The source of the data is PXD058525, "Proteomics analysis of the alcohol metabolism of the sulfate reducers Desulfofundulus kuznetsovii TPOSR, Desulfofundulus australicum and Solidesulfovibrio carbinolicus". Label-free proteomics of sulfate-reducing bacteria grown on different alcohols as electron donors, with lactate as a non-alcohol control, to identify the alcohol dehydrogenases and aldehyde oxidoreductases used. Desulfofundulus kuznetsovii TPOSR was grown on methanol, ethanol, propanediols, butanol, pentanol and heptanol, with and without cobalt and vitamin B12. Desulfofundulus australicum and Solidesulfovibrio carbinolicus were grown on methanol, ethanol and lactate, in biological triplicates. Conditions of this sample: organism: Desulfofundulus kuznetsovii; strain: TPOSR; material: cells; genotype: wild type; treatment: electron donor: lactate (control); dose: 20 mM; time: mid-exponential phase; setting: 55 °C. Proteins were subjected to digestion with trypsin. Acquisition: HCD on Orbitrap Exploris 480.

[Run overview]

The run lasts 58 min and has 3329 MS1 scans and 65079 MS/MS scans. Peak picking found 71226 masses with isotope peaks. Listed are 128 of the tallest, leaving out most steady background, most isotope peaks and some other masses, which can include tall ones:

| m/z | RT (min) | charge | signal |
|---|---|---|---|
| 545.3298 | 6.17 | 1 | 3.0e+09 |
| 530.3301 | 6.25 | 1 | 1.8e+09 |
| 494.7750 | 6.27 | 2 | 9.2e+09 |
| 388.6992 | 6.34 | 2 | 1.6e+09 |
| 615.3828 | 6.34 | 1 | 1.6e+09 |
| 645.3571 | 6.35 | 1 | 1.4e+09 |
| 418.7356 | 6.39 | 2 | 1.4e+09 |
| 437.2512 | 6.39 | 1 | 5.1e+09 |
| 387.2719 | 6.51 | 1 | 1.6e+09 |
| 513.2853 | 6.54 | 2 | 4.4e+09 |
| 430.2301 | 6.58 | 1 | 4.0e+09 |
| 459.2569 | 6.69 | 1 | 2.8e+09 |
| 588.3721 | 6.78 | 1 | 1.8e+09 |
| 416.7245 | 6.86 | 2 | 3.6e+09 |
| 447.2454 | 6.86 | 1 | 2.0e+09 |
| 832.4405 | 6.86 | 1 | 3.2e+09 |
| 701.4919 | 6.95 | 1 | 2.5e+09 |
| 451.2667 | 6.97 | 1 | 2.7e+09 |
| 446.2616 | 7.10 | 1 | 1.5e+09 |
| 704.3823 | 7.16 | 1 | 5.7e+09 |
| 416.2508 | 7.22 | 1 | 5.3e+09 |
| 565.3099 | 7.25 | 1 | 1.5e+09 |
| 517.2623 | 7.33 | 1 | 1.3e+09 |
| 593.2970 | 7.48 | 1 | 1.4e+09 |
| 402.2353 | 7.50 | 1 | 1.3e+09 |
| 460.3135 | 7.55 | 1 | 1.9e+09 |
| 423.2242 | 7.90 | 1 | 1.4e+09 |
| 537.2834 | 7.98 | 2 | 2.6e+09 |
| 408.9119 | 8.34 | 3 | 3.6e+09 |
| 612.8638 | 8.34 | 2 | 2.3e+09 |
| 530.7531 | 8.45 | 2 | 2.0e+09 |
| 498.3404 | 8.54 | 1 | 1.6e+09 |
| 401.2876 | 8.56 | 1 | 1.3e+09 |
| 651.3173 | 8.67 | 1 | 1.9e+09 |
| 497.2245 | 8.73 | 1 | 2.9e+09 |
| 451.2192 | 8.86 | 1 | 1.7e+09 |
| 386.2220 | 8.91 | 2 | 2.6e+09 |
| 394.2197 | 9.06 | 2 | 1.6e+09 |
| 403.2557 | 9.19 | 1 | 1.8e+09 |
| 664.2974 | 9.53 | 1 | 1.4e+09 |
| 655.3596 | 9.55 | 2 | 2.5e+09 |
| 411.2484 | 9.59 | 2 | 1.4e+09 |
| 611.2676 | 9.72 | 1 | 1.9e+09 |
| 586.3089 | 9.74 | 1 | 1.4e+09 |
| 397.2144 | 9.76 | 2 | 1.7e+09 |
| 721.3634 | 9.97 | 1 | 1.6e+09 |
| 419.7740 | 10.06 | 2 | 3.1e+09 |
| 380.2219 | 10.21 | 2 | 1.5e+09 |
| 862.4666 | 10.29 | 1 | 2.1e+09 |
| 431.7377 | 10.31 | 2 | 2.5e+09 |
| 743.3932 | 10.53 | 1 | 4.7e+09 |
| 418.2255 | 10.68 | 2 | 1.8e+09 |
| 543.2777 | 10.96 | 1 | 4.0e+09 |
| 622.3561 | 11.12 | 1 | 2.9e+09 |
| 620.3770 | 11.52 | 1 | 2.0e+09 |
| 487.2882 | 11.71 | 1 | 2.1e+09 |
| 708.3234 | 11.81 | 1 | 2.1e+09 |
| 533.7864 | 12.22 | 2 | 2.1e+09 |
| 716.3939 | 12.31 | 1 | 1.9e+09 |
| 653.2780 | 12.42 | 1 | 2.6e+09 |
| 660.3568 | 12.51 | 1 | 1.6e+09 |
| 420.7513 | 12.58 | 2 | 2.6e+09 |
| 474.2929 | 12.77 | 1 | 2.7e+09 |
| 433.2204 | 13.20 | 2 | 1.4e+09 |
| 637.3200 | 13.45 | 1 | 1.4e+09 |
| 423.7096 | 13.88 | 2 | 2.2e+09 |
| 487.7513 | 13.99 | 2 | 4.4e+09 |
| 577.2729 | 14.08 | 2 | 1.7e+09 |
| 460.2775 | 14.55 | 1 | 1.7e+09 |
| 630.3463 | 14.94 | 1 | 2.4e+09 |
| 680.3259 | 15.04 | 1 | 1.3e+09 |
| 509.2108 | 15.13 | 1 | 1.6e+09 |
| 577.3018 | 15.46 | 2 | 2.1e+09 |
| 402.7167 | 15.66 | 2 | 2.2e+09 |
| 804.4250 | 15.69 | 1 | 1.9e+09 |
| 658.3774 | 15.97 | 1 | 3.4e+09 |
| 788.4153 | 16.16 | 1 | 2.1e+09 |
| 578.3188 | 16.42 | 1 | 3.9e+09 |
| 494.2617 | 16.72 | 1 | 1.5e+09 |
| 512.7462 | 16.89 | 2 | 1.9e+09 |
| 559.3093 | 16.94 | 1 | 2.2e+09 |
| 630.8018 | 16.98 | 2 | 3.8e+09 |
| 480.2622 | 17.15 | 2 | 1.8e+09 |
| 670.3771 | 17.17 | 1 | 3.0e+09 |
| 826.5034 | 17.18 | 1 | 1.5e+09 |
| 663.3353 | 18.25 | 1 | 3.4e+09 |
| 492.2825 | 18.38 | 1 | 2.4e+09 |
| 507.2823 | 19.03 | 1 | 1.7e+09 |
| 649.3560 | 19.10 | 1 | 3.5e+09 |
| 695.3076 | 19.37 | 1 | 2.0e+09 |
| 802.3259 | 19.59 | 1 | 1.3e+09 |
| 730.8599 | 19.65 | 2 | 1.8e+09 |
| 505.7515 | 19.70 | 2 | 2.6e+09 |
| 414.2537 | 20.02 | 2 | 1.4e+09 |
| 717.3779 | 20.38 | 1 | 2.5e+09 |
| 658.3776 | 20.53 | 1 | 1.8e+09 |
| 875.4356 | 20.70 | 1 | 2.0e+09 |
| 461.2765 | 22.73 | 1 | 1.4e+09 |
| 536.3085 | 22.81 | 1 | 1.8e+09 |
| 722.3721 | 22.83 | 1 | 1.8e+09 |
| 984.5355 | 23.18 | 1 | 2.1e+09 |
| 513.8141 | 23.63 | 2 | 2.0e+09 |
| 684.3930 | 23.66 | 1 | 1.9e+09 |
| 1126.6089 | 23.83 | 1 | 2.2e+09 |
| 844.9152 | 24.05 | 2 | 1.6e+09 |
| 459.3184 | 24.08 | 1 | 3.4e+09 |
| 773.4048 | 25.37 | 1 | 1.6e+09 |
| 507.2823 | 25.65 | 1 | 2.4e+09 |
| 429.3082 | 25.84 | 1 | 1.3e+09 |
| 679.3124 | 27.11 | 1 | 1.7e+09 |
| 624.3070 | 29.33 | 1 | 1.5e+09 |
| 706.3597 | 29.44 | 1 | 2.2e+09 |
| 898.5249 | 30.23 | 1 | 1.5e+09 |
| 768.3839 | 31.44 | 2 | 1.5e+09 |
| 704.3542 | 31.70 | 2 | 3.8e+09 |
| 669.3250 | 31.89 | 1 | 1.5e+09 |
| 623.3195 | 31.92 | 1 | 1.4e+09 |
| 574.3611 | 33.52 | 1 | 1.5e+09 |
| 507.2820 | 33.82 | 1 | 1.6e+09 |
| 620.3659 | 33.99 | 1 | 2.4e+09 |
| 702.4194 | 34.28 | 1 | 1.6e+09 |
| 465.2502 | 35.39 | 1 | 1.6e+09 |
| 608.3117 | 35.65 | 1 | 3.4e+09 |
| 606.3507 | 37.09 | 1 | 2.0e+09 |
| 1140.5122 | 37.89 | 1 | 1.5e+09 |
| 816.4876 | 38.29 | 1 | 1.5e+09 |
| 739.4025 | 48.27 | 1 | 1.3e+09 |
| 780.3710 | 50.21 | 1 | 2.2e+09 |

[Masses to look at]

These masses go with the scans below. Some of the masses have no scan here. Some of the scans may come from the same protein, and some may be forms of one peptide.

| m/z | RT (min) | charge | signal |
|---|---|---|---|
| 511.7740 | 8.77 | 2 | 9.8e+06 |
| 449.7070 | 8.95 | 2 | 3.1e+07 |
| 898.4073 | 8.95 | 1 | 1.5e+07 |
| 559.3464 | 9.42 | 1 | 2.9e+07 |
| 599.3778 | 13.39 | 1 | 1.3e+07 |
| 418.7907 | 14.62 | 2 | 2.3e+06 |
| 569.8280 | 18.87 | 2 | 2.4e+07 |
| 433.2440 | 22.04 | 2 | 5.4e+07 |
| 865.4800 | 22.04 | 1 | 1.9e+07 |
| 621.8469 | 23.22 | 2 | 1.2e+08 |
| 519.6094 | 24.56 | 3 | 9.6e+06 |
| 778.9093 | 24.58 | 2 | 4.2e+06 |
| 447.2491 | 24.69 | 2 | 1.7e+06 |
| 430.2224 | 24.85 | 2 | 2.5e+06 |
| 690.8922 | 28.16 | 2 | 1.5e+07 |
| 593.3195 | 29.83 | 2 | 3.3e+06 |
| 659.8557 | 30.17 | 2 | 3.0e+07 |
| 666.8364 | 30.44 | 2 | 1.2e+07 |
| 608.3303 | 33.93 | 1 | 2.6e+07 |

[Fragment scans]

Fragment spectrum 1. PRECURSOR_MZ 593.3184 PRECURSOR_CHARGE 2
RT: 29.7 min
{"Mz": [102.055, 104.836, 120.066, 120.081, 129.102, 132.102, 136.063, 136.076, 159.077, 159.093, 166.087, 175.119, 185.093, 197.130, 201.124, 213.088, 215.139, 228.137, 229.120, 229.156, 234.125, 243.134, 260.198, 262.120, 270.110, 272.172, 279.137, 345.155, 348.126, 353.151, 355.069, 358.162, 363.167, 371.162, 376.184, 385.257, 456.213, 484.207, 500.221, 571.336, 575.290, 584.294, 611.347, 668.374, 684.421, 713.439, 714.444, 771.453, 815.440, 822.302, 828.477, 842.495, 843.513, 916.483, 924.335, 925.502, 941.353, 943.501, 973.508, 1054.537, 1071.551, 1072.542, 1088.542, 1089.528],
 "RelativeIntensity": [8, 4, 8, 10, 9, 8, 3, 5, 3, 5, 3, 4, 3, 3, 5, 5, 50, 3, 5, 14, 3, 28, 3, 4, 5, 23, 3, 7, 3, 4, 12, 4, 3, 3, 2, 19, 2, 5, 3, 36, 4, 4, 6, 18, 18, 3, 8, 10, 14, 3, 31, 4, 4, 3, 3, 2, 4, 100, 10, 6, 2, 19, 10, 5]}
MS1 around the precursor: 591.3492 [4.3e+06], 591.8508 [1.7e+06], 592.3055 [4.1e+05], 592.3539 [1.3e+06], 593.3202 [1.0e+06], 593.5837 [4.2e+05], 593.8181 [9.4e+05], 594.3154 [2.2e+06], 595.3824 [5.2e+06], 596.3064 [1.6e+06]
Top hit: LEDGSIWLPR (firm)
Protein: Tyrosine--tRNA ligase (tyrS, A0A1M5BXM4, Desulfofundulus australicus)
Ion assignments:
mz,ion
943.50,y8+
215.14,a2+
571.34,y4+
828.48,y7+
243.13,b2+
272.17,y2+
385.26,y3+
1072.54,y9+
684.42,y5+
771.45,y6+
102.06,Imm-E
1054.54,y9-H2O+
201.12,int. SI
484.21,b5-H2O+
159.09,Imm-W
358.16,b3+
175.12,y1+

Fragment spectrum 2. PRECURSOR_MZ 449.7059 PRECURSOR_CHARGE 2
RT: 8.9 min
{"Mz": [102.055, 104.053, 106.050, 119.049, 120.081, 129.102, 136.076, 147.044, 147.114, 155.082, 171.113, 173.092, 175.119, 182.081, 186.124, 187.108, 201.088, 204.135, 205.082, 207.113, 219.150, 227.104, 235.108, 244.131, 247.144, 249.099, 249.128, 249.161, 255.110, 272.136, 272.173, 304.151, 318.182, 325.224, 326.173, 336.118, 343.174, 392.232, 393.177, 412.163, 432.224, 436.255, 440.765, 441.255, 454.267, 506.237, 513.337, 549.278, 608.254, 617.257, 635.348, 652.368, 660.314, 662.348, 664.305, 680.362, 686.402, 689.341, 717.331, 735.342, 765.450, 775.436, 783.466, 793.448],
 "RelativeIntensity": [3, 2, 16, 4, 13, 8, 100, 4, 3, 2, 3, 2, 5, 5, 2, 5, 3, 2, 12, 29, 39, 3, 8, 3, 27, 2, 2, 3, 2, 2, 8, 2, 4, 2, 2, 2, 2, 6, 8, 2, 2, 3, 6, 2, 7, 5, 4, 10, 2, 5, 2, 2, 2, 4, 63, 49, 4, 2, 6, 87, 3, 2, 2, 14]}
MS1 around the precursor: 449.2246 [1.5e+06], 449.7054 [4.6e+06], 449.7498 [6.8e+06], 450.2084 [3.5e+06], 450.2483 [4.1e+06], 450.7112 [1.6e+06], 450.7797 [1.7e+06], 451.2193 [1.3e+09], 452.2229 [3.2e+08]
Top hit: YADRPGGY (firm)
Protein: Large ribosomal subunit protein bL17 (rplQ, A0A1M6GAK4, Desulfofundulus thermosubterraneus)
Ion assignments:
mz,ion
136.08,Imm-Y
735.34,y7+
664.31,y6+
207.11,a2+
549.28,y5+
393.18,y4+
235.11,b2+
717.33,b7+
182.08,y1+
506.24,b4+
155.08,int. PG
343.17,int. ADR
660.31,b6+
272.14,int. DR
689.34,a7+

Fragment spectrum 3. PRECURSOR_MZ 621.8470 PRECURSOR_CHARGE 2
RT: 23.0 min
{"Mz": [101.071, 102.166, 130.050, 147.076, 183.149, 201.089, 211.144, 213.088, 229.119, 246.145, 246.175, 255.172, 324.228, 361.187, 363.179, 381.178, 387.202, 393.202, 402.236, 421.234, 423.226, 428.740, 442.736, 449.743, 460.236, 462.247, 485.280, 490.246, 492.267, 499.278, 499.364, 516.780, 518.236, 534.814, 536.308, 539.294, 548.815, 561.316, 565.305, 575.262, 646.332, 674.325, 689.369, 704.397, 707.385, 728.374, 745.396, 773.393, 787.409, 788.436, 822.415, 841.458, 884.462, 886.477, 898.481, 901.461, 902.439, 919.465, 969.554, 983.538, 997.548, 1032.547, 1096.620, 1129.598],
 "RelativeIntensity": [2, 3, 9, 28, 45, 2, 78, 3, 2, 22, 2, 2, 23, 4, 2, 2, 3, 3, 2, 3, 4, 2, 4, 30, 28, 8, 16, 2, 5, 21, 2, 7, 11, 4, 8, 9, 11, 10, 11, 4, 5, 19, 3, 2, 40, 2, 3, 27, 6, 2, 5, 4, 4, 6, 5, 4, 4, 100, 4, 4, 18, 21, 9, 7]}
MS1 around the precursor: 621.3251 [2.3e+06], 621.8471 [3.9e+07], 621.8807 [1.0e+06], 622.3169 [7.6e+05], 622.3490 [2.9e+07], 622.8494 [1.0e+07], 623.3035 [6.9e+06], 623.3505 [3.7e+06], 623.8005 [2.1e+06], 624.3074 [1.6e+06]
Top hit: no peptide assigned

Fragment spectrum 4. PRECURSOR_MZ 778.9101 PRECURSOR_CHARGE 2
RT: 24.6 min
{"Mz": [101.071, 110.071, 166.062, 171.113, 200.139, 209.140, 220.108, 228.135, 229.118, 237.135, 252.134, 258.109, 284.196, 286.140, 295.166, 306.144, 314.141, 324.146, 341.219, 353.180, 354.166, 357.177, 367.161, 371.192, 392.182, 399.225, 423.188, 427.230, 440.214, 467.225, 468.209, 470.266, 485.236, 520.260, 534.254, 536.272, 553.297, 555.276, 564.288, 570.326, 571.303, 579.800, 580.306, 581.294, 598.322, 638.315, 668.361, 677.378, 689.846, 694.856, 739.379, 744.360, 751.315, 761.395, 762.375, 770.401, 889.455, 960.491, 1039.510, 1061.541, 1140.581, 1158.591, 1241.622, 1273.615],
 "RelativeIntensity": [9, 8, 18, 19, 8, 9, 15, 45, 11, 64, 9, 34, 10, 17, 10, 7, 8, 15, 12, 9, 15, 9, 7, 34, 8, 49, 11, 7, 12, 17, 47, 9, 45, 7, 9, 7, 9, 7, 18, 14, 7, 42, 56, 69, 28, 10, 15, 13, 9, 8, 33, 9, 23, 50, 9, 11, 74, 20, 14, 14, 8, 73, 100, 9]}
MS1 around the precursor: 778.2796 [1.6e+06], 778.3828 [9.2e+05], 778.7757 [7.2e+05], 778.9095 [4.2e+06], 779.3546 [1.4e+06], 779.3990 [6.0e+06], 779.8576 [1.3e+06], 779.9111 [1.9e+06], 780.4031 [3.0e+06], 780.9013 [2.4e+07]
Top hit: LGLDPTAPDIHLGHT (firm)
Protein: Tyrosine--tRNA ligase (tyrS, A0A1M5BXM4, Desulfofundulus australicus)
Ion assignments:
mz,ion
889.46,y8+
1158.59,y11+
580.31,y11++ 13C
399.23,b4+
579.80,y11++
960.49,y9+
171.11,b2+
564.29,y5+
286.14,int. GLD
668.36,b7+
1061.54,y10+
677.38,y6+
770.40,p-NH3++
284.20,b3+
1273.62,y12+
314.14,y3+
1140.58,y11-H2O+
110.07,Imm-H
427.23,y4+

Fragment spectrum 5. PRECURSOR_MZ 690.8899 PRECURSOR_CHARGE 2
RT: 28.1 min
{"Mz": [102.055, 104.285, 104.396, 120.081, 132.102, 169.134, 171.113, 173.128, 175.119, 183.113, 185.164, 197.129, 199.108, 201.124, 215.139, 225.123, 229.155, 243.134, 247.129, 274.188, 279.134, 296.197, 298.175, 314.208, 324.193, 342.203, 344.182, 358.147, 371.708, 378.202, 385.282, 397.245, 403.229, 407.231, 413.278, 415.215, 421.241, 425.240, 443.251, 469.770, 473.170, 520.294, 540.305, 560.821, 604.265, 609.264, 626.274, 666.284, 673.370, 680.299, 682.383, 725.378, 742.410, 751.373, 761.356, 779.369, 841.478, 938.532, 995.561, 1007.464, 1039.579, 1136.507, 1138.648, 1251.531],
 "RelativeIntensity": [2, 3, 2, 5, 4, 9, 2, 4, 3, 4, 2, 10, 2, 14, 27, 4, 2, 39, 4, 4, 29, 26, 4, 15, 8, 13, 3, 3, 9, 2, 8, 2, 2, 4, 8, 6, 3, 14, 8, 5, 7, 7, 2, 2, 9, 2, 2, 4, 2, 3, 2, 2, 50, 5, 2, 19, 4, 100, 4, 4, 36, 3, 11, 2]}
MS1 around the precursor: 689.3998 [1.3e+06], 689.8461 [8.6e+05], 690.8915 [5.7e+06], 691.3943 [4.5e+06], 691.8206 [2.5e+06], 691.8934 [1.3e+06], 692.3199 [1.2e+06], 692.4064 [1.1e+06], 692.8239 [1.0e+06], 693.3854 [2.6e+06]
Top hit: ELVTPVPLEEVR (firm)
Protein: Tyrosine--tRNA ligase (tyrS, A0A1M5BXM4, Desulfofundulus australicus)
Ion assignments:
mz,ion
938.53,y8+
742.41,y6+
243.13,b2+
1039.58,y9+
215.14,a2+
314.21,a3+
201.12,int. VT
425.24,b4-H2O+
342.20,b3+
1138.65,y10+
197.13,int. PV
371.71,y6++
169.13,int. PV-CO
324.19,b3-H2O+
443.25,b4+
520.29,y9++
469.77,y8++
225.12,b2-H2O+
298.18,int. VTP
841.48,y7+
173.13,int. VT-CO
274.19,y2+
183.11,int. VT-H2O
175.12,y1+
421.24,y7++
199.11,int. TP
682.38,p-NH3++
102.06,a1+
560.82,y10-H2O++
403.23,y3+
725.38,y6-NH3+
540.31,b5+
171.11,int. TP-CO
397.25,int. VTPV

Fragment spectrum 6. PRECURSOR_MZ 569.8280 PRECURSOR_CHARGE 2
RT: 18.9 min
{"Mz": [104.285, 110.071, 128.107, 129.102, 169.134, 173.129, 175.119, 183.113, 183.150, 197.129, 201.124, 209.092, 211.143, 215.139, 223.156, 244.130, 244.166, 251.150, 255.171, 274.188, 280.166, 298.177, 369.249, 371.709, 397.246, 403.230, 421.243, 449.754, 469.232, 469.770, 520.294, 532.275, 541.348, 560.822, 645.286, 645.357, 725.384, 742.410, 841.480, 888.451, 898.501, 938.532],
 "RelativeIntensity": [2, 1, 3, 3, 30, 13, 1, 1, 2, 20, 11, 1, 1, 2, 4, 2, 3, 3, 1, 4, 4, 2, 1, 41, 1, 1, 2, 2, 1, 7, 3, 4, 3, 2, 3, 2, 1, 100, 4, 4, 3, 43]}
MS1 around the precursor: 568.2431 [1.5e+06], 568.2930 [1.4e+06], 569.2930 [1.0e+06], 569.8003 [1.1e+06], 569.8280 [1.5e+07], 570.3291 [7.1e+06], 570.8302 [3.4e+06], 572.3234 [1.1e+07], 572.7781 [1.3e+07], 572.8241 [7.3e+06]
Compared with scan 5, the neutral mass is about 242.12 Da lighter. Shared peaks include that scan's y3+, y6+, y6++, y7+, y7++, y8+, y8++ and y9++. Moved by the same mass: scan 5's b4+ to 201.12 (b2+ here), b5+ to 298.18 (b3+ here).
Top hit: VTPVPLEEVR (firm)
Protein: Tyrosine--tRNA ligase (tyrS, A0A1M5BXM4, Desulfofundulus australicus)
Ion assignments:
mz,ion
742.41,y6+
938.53,y8+
371.71,y6++
169.13,int. PV-CO
197.13,int. PV
173.13,a2+
201.12,b2+
469.77,y8++
841.48,y7+
280.17,b3-H2O+
532.28,y4+
274.19,y2+
520.29,y9++
298.18,b3+
421.24,y7++
645.36,y5+
560.82,p-H2O++
183.15,int. PL-CO
175.12,y1+
211.14,int. PL
369.25,a4+
397.25,b4+
469.23,int. PLEE
183.11,b2-H2O+
403.23,y3+
725.38,y6-NH3+

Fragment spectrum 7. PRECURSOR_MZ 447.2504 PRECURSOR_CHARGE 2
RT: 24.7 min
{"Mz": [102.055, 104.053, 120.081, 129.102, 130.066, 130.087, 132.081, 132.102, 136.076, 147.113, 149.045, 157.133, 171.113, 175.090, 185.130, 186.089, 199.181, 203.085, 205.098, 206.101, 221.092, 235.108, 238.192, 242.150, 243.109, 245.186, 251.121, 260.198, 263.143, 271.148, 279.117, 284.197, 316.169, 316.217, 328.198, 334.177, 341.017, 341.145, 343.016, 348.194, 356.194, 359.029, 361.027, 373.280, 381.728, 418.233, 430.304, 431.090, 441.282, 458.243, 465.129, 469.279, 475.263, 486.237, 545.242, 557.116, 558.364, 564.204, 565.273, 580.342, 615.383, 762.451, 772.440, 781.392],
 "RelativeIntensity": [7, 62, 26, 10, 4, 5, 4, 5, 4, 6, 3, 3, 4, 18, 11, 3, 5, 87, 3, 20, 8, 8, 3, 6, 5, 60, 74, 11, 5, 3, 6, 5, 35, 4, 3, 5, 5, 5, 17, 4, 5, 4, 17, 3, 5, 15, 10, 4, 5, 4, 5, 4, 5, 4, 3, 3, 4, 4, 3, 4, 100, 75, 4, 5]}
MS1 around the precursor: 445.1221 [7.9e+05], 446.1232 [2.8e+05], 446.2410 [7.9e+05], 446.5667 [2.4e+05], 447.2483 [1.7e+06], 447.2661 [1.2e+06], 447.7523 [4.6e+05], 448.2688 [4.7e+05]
Top hit: MFGQGLLK (firm)
Protein: NADH-quinone oxidoreductase subunit I (SAMN02745219_02984, A0A1M6KW33, Desulfofundulus thermosubterraneus)
Ion assignments:
mz,ion
615.38,y6+
762.45,y7+
251.12,a2+
104.05,Imm-M
120.08,Imm-F
260.20,y2+
129.10,y1-H2O+
430.30,y4+
279.12,b2+
147.11,y1+
243.11,int. GQG
356.19,int. GQGL
381.73,y7++
284.20,int. GLL
130.09,y1-NH3+
171.11,int. GL
558.36,y5+
186.09,int. GQ
373.28,y3+
205.10,int. FG

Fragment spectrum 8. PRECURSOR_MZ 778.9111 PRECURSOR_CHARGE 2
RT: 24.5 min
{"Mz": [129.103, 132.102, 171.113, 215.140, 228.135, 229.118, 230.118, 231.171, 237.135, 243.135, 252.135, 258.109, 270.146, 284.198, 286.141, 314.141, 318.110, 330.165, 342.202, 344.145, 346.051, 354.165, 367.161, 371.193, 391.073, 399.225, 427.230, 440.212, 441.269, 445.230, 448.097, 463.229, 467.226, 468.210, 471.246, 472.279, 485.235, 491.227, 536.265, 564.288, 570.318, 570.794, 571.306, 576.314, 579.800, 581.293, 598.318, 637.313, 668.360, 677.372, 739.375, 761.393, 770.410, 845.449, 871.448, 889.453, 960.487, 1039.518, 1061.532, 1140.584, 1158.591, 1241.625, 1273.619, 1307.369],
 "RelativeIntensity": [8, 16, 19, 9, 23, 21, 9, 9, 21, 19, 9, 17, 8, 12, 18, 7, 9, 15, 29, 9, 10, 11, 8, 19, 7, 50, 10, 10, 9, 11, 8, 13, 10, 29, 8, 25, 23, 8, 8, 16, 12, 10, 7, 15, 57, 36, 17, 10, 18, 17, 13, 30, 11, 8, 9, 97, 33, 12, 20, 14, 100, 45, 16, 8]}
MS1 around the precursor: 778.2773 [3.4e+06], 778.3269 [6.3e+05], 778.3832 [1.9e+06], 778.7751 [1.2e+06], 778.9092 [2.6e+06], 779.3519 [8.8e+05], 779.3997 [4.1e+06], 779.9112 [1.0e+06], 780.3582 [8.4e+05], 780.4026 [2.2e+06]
Same precursor as scan 4 and at about the same time. The peaks in common include that scan's y5+, y6+, y8+, y9+, y10+, y11+, y11++ and y12+.
Top hit: LGLDPTAPDIHLGHT (firm)
Protein: Tyrosine--tRNA ligase (tyrS, A0A1M5BXM4, Desulfofundulus australicus)
Ion assignments:
mz,ion
1158.59,y11+
889.45,y8+
579.80,y11++
399.23,b4+
960.49,y9+
229.12,int. LD
1061.53,y10+
171.11,b2+
286.14,int. GLD
668.36,b7+
677.37,y6+
564.29,y5+
1273.62,y12+
576.31,int. PDIHL
1140.58,y11-H2O+
463.23,int. PDIH
284.20,b3+
445.23,y8++
637.31,y12++
570.79,y11-H2O++
427.23,y4+
252.14,int. PTA-H2O
871.45,y8-H2O+
270.15,int. PTA

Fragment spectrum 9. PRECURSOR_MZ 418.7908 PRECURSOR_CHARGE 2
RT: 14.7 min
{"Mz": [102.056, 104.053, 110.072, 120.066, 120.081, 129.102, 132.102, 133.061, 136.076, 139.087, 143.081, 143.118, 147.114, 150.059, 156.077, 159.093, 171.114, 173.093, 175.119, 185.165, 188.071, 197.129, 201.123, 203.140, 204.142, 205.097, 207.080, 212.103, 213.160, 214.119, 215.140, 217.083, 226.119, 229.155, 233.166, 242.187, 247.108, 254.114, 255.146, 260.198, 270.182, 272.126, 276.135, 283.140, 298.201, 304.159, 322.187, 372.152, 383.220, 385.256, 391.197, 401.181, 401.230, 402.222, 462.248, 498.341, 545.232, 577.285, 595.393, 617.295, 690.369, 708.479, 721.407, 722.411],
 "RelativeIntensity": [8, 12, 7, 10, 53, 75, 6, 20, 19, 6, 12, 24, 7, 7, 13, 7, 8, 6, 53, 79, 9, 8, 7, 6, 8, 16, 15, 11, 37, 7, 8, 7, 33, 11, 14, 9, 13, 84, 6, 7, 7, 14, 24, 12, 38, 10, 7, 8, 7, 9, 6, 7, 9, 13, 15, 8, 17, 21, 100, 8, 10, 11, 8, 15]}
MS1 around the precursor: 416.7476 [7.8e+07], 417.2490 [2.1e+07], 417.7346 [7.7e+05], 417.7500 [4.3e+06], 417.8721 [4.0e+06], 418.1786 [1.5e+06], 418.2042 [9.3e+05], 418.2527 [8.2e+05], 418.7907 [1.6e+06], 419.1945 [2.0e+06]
Top hit: KLPLLPR (good)
Protein: Exodeoxyribonuclease 7 large subunit (xseA, A0A1M6I5I7, Desulfofundulus thermosubterraneus)
Ion assignments:
mz,ion
595.39,y5+
175.12,y1+
298.20,y5++
708.48,y6+
385.26,y3+
242.19,b2+
498.34,y4+
255.15,y2-NH3+

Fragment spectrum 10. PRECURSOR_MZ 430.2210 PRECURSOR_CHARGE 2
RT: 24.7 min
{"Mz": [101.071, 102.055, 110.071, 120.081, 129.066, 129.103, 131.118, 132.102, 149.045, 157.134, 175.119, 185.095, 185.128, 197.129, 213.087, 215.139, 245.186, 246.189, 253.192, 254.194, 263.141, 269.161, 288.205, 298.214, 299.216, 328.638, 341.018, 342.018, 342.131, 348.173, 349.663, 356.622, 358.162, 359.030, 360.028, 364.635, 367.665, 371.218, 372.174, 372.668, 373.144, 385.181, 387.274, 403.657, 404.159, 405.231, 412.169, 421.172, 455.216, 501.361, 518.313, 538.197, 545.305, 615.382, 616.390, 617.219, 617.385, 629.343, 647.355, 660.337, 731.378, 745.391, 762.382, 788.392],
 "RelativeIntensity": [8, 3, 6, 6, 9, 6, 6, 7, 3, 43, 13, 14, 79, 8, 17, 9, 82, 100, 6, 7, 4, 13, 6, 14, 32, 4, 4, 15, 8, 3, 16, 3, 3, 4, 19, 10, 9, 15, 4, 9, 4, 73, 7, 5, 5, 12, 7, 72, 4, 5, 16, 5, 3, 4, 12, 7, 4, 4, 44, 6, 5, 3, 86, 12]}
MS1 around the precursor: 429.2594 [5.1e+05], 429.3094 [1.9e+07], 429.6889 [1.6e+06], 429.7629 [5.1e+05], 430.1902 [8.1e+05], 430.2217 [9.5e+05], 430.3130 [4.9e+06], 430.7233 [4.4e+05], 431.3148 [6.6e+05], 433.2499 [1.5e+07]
Top hit: PDELMVR (firm)
Protein: Tyrosine--tRNA ligase (tyrS, A0A1M5BXM4, Desulfofundulus australicus)
Ion assignments:
mz,ion
762.38,y6+
647.36,y5+
213.09,b2+
518.31,y4+
185.10,a2+
175.12,y1+
405.23,y3+
342.13,b3+
629.34,y5-H2O+
455.22,b4+
358.16,int. DEL
102.06,Imm-E

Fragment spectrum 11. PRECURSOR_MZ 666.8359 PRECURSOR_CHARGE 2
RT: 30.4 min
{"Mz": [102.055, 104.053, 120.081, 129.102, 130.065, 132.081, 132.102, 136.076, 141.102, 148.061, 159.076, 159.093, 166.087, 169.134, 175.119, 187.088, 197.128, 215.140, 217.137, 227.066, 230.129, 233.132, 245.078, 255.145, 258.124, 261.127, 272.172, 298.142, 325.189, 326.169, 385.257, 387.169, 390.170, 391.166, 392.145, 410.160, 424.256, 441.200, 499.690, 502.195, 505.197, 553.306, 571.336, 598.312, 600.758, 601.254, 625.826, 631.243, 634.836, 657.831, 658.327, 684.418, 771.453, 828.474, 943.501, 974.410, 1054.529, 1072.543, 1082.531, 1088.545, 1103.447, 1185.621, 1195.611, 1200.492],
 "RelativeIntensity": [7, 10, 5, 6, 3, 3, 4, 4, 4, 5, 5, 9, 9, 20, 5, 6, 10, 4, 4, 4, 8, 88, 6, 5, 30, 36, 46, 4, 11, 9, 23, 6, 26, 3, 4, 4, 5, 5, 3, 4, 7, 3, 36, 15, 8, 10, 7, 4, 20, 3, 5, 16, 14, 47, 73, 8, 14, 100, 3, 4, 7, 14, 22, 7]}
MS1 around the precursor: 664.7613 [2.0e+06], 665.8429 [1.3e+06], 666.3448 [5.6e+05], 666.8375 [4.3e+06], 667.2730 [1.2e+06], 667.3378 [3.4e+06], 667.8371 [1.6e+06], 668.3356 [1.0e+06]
Compared with scan 1, this peptide measures about 147.04 Da heavier. The peaks in common include scan 1's y2+, y3+, y4+, y5+, y6+, y7+, y8+ and y9+. Moved by the same mass: scan 1's b2+ to 390.17 (b3+ here), b3+ to 505.20 (b4+ here).
Top hit: M[Oxidation]LEDGSIWLPR (firm)
Protein: Tyrosine--tRNA ligase (tyrS, A0A1M5BXM4, Desulfofundulus australicus)
Ion assignments:
mz,ion
1072.54,y9+
233.13,a2+
943.50,y8+
828.47,y7+
272.17,y2+
571.34,y4+
261.13,b2+
390.17,b3+
385.26,y3+
634.84,p-CH4SO++
684.42,y5+
771.45,y6+
1185.62,y10+
1054.53,y9-H2O+
197.13,b2-CH4SO+
104.05,Imm-M
326.17,b3-CH4SO+
159.09,Imm-W
505.20,b4+
102.06,Imm-E
245.08,int. ED
175.12,y1+
255.15,y2-NH3+
658.33,p-NH3++
441.20,b4-CH4SO+
227.07,int. ED-H2O
631.24,b6-H2O+
657.83,p-H2O++

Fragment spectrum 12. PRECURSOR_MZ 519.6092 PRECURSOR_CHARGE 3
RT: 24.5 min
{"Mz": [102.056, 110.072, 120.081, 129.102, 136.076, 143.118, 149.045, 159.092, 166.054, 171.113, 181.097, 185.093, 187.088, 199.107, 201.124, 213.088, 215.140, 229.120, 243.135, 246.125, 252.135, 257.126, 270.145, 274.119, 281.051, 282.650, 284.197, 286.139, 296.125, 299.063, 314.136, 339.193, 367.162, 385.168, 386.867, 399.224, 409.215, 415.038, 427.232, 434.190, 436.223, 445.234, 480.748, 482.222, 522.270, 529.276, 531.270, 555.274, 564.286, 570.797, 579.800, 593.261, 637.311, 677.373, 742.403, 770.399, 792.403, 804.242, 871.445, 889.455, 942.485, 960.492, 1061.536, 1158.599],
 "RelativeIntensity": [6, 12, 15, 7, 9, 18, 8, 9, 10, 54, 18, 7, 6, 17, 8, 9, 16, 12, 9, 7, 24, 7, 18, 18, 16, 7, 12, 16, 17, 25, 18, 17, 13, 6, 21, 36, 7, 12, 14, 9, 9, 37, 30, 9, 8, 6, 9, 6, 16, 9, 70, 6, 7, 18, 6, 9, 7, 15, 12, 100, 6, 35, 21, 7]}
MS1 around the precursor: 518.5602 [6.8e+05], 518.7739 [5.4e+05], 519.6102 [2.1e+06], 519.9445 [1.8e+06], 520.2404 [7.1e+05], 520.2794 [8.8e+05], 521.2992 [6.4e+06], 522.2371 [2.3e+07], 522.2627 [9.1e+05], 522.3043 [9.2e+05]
The same neutral mass as scan 4, in a different charge state and at about the same time. The peaks in common include scan 4's y4+, y5+, y6+, y8+, y9+, y10+, y11+ and y11++.
Top hit: LGLDPTAPDIHLGHT (firm)
Protein: Tyrosine--tRNA ligase (tyrS, A0A1M5BXM4, Desulfofundulus australicus)
Ion assignments:
mz,ion
889.46,y8+
579.80,y11++
171.11,b2+
445.23,y8++
399.22,b4+
960.49,y9+
480.75,y9++
252.14,int. PTA-H2O
1061.54,y10+
181.10,int. PT-H2O
677.37,y6+
270.15,int. PTA
314.14,int. DPT
143.12,a2+
339.19,y6++
199.11,int. PT
296.13,int. DPT-H2O
286.14,int. GLD
564.29,y5+
427.23,y4+
229.12,int. LD
871.45,y8-H2O+
110.07,Imm-H
284.20,b3+
436.22,y8-H2O++
482.22,int. PTAPD
570.80,y11-H2O++
531.27,y10++
213.09,int. DP
522.27,y10-H2O++
201.12,int. LD-CO
1158.60,y11+
282.65,y5++
185.09,int. DP-CO
409.22,y4-H2O+
637.31,y12++
257.13,y2+
792.40,y7+
942.49,y9-H2O+
102.06,y1-H2O+

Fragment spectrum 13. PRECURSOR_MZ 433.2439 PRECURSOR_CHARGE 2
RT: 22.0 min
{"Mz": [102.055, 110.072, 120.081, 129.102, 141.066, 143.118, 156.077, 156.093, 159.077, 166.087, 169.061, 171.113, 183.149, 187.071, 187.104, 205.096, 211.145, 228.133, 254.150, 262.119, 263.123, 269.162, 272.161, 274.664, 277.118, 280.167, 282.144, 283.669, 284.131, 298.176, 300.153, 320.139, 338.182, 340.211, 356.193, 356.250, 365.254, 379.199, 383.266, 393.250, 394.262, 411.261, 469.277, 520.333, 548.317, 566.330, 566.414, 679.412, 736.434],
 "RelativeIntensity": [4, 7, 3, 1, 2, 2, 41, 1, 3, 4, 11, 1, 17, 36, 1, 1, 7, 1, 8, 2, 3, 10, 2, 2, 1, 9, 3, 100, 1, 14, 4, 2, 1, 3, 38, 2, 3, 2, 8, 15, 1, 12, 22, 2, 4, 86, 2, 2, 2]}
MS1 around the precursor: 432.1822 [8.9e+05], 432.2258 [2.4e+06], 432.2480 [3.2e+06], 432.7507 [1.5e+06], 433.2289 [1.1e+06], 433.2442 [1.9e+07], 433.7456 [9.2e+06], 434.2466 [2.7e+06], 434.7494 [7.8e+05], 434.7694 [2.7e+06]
Top hit: EGLPISIH (firm)
Protein: Tyrosine--tRNA ligase (tyrS, A0A1M5BXM4, Desulfofundulus australicus)
Ion assignments:
mz,ion
283.67,y5++
566.33,y5+
156.08,y1+
356.19,y3+
187.07,b2+
469.28,y4+
183.15,int. LP-CO
298.18,int. PIS
411.26,int. LPIS
169.06,b2-H2O+
269.16,y2+
280.17,int. PIS-H2O
211.15,int. LP
110.07,Imm-H
548.32,y5-H2O+
102.06,a1+
300.15,b3+
282.14,b3-H2O+
159.08,a2+
340.21,y6++
379.20,b4-H2O+
272.16,a3+
736.43,y7+
679.41,y6+
274.66,y5-H2O++
143.12,int. GL-CO
171.11,int. GL
338.18,y3-H2O+

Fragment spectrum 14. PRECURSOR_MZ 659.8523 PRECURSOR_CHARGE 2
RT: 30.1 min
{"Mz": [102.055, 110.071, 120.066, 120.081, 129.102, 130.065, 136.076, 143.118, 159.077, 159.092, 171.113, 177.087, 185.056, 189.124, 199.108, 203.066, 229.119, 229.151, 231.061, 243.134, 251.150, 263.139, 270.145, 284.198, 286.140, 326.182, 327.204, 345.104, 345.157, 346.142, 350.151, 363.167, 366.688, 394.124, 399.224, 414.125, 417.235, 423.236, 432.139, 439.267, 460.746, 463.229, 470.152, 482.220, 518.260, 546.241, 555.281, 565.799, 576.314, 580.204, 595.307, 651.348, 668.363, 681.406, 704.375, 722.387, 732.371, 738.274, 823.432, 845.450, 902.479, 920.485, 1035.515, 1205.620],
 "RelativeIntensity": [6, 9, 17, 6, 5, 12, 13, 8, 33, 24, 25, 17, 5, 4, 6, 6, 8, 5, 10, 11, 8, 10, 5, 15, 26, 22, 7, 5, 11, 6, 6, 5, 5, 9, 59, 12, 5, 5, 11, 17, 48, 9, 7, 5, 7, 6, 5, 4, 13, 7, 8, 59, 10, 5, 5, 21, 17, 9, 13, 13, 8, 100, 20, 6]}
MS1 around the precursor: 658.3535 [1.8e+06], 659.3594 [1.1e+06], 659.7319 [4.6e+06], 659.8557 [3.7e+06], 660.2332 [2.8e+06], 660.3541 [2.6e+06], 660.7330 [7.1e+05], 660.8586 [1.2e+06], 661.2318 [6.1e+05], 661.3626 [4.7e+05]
Relative to scan 4, this peptide measures about 238.12 Da lighter. The peaks in common include scan 4's b2+, b3+, b4+ and b7+. Shifted by that mass: that scan's y6+ to 439.27 (y4+ here), y8+ to 651.35 (y6+ here), y9+ to 722.39 (y7+ here), y10+ to 823.43 (y8+ here), y11+ to 920.49 (y9+ here).
Top hit: LGLDPTAPDIHLG (firm)
Protein: Tyrosine--tRNA ligase (tyrS, A0A1M5BXM4, Desulfofundulus australicus)
Ion assignments:
mz,ion
920.49,y9+
399.22,b4+
651.35,y6+
460.75,y9++
286.14,int. GLD
171.11,b2+
326.18,y3+
722.39,y7+
1035.52,y10+
439.27,y4+
284.20,b3+
576.31,int. PDIHL
823.43,y8+
668.36,b7+
110.07,Imm-H
463.23,int. PDIH
902.48,y9-H2O+
229.12,int. LD
251.15,int. IH
143.12,a2+
595.31,int. PTAPDI
518.26,y10++
1205.62,y12+
199.11,int. PT
270.15,int. PTA
704.38,y7-H2O+
565.80,b11++
189.12,y2+

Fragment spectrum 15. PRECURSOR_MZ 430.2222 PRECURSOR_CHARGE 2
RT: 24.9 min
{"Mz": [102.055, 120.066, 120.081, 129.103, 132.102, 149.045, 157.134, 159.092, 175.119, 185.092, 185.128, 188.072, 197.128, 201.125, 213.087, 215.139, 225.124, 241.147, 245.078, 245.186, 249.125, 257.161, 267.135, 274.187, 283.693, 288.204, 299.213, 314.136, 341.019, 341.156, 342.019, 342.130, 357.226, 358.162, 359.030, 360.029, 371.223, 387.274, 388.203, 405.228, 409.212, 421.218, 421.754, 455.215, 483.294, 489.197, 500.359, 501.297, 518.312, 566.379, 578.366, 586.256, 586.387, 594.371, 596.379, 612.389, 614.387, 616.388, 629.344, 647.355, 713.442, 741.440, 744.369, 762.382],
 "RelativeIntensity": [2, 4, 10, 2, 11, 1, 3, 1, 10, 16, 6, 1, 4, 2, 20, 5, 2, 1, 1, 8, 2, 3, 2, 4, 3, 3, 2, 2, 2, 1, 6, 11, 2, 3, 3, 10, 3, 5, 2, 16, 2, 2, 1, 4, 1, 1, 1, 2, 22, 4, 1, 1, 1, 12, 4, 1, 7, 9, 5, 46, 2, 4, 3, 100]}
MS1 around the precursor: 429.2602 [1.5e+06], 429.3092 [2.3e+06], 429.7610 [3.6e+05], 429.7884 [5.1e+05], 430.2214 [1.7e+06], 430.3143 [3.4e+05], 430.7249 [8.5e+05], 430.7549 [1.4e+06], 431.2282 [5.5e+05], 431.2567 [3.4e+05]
The same precursor as scan 10 and at about the same time. Recurring here: scan 10's b2+, b3+, b4+, y1+, y3+, y4+, y5+ and y6+.
Top hit: PDELMVR (firm)
Protein: Tyrosine--tRNA ligase (tyrS, A0A1M5BXM4, Desulfofundulus australicus)
Ion assignments:
mz,ion
762.38,y6+
647.36,y5+
518.31,y4+
213.09,b2+
405.23,y3+
185.09,a2+
342.13,b3+
175.12,y1+
629.34,y5-H2O+
455.22,b4+
274.19,y2+
744.37,y6-H2O+
358.16,int. DEL
257.16,y2-NH3+
388.20,y3-NH3+
102.06,Imm-E
314.14,a3+
421.22,p-H2O++
586.26,b5+
245.08,int. DE

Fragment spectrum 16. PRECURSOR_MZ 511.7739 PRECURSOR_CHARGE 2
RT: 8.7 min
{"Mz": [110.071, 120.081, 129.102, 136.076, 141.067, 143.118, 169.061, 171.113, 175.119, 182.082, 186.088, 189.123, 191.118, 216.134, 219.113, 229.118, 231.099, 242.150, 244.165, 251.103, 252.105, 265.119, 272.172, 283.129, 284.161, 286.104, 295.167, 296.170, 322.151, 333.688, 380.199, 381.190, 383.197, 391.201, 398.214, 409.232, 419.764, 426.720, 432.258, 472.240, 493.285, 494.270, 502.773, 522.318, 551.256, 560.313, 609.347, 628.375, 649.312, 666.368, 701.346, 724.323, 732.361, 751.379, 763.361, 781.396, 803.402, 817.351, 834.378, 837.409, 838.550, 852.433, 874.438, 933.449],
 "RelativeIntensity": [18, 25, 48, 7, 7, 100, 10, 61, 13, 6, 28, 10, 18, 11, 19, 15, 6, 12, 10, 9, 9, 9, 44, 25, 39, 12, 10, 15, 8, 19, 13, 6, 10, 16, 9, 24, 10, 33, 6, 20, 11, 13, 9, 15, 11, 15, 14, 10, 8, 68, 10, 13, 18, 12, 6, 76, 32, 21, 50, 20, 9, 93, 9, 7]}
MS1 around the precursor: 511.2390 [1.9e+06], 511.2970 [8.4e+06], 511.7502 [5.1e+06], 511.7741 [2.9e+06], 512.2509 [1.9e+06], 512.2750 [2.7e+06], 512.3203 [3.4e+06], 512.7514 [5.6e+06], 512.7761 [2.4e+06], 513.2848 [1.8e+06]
Top hit: GLADGSLHPR (firm)
Protein: Tyrosine--tRNA ligase (tyrS, A0A1M5BXM4, Desulfofundulus australicus)
Ion assignments:
mz,ion
143.12,a2+
852.43,y8+
781.40,y7+
666.37,y6+
171.11,b2+
272.17,y2+
426.72,y8++
409.23,y3+
333.69,y6++
110.07,Imm-H
391.20,y7++
296.17,y5-H2O++
522.32,y4+
609.35,y5+
175.12,y1+
242.15,b3+
751.38,b8+
502.77,p-H2O++

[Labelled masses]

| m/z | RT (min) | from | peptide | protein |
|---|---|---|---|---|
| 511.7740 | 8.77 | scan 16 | GLADGSLHPR | tyrS |
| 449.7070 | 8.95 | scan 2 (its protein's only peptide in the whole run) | YADRPGGY | rplQ (rests on one peptide) |
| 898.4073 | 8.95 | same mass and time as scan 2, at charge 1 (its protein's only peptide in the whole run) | YADRPGGY | rplQ (rests on one peptide) |
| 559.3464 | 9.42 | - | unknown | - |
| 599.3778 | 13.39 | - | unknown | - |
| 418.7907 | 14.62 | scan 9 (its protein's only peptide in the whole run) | KLPLLPR | xseA (rests on one peptide) |
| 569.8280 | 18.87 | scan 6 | VTPVPLEEVR | tyrS |
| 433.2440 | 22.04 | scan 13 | EGLPISIH | tyrS |
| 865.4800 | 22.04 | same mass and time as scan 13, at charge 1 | EGLPISIH | tyrS |
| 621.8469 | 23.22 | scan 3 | unknown | - |
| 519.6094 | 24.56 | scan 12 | LGLDPTAPDIHLGHT | tyrS |
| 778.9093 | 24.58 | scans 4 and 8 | LGLDPTAPDIHLGHT | tyrS |
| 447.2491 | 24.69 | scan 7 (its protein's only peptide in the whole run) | MFGQGLLK | NADH-quinone oxidoreductase subunit I (A0A1M6KW33) (rests on one peptide) |
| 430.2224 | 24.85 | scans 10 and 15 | PDELMVR | tyrS |
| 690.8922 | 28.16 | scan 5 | ELVTPVPLEEVR | tyrS |
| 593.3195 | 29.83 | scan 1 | LEDGSIWLPR | tyrS |
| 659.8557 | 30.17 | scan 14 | LGLDPTAPDIHLG | tyrS |
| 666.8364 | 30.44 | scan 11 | M[Oxidation]LEDGSIWLPR | tyrS |
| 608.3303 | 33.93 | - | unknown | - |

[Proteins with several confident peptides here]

- Scans 1, 4, 5, 6, 8, 10, 11, 12, 13, 14, 15 and 16: 9 peptides of Tyrosine--tRNA ligase (tyrS, A0A1M5BXM4, Desulfofundulus australicus). These scans cover residues 42-56, 162-169, 256-262, 265-276, 281-290 and 339-349 of its 406 residues.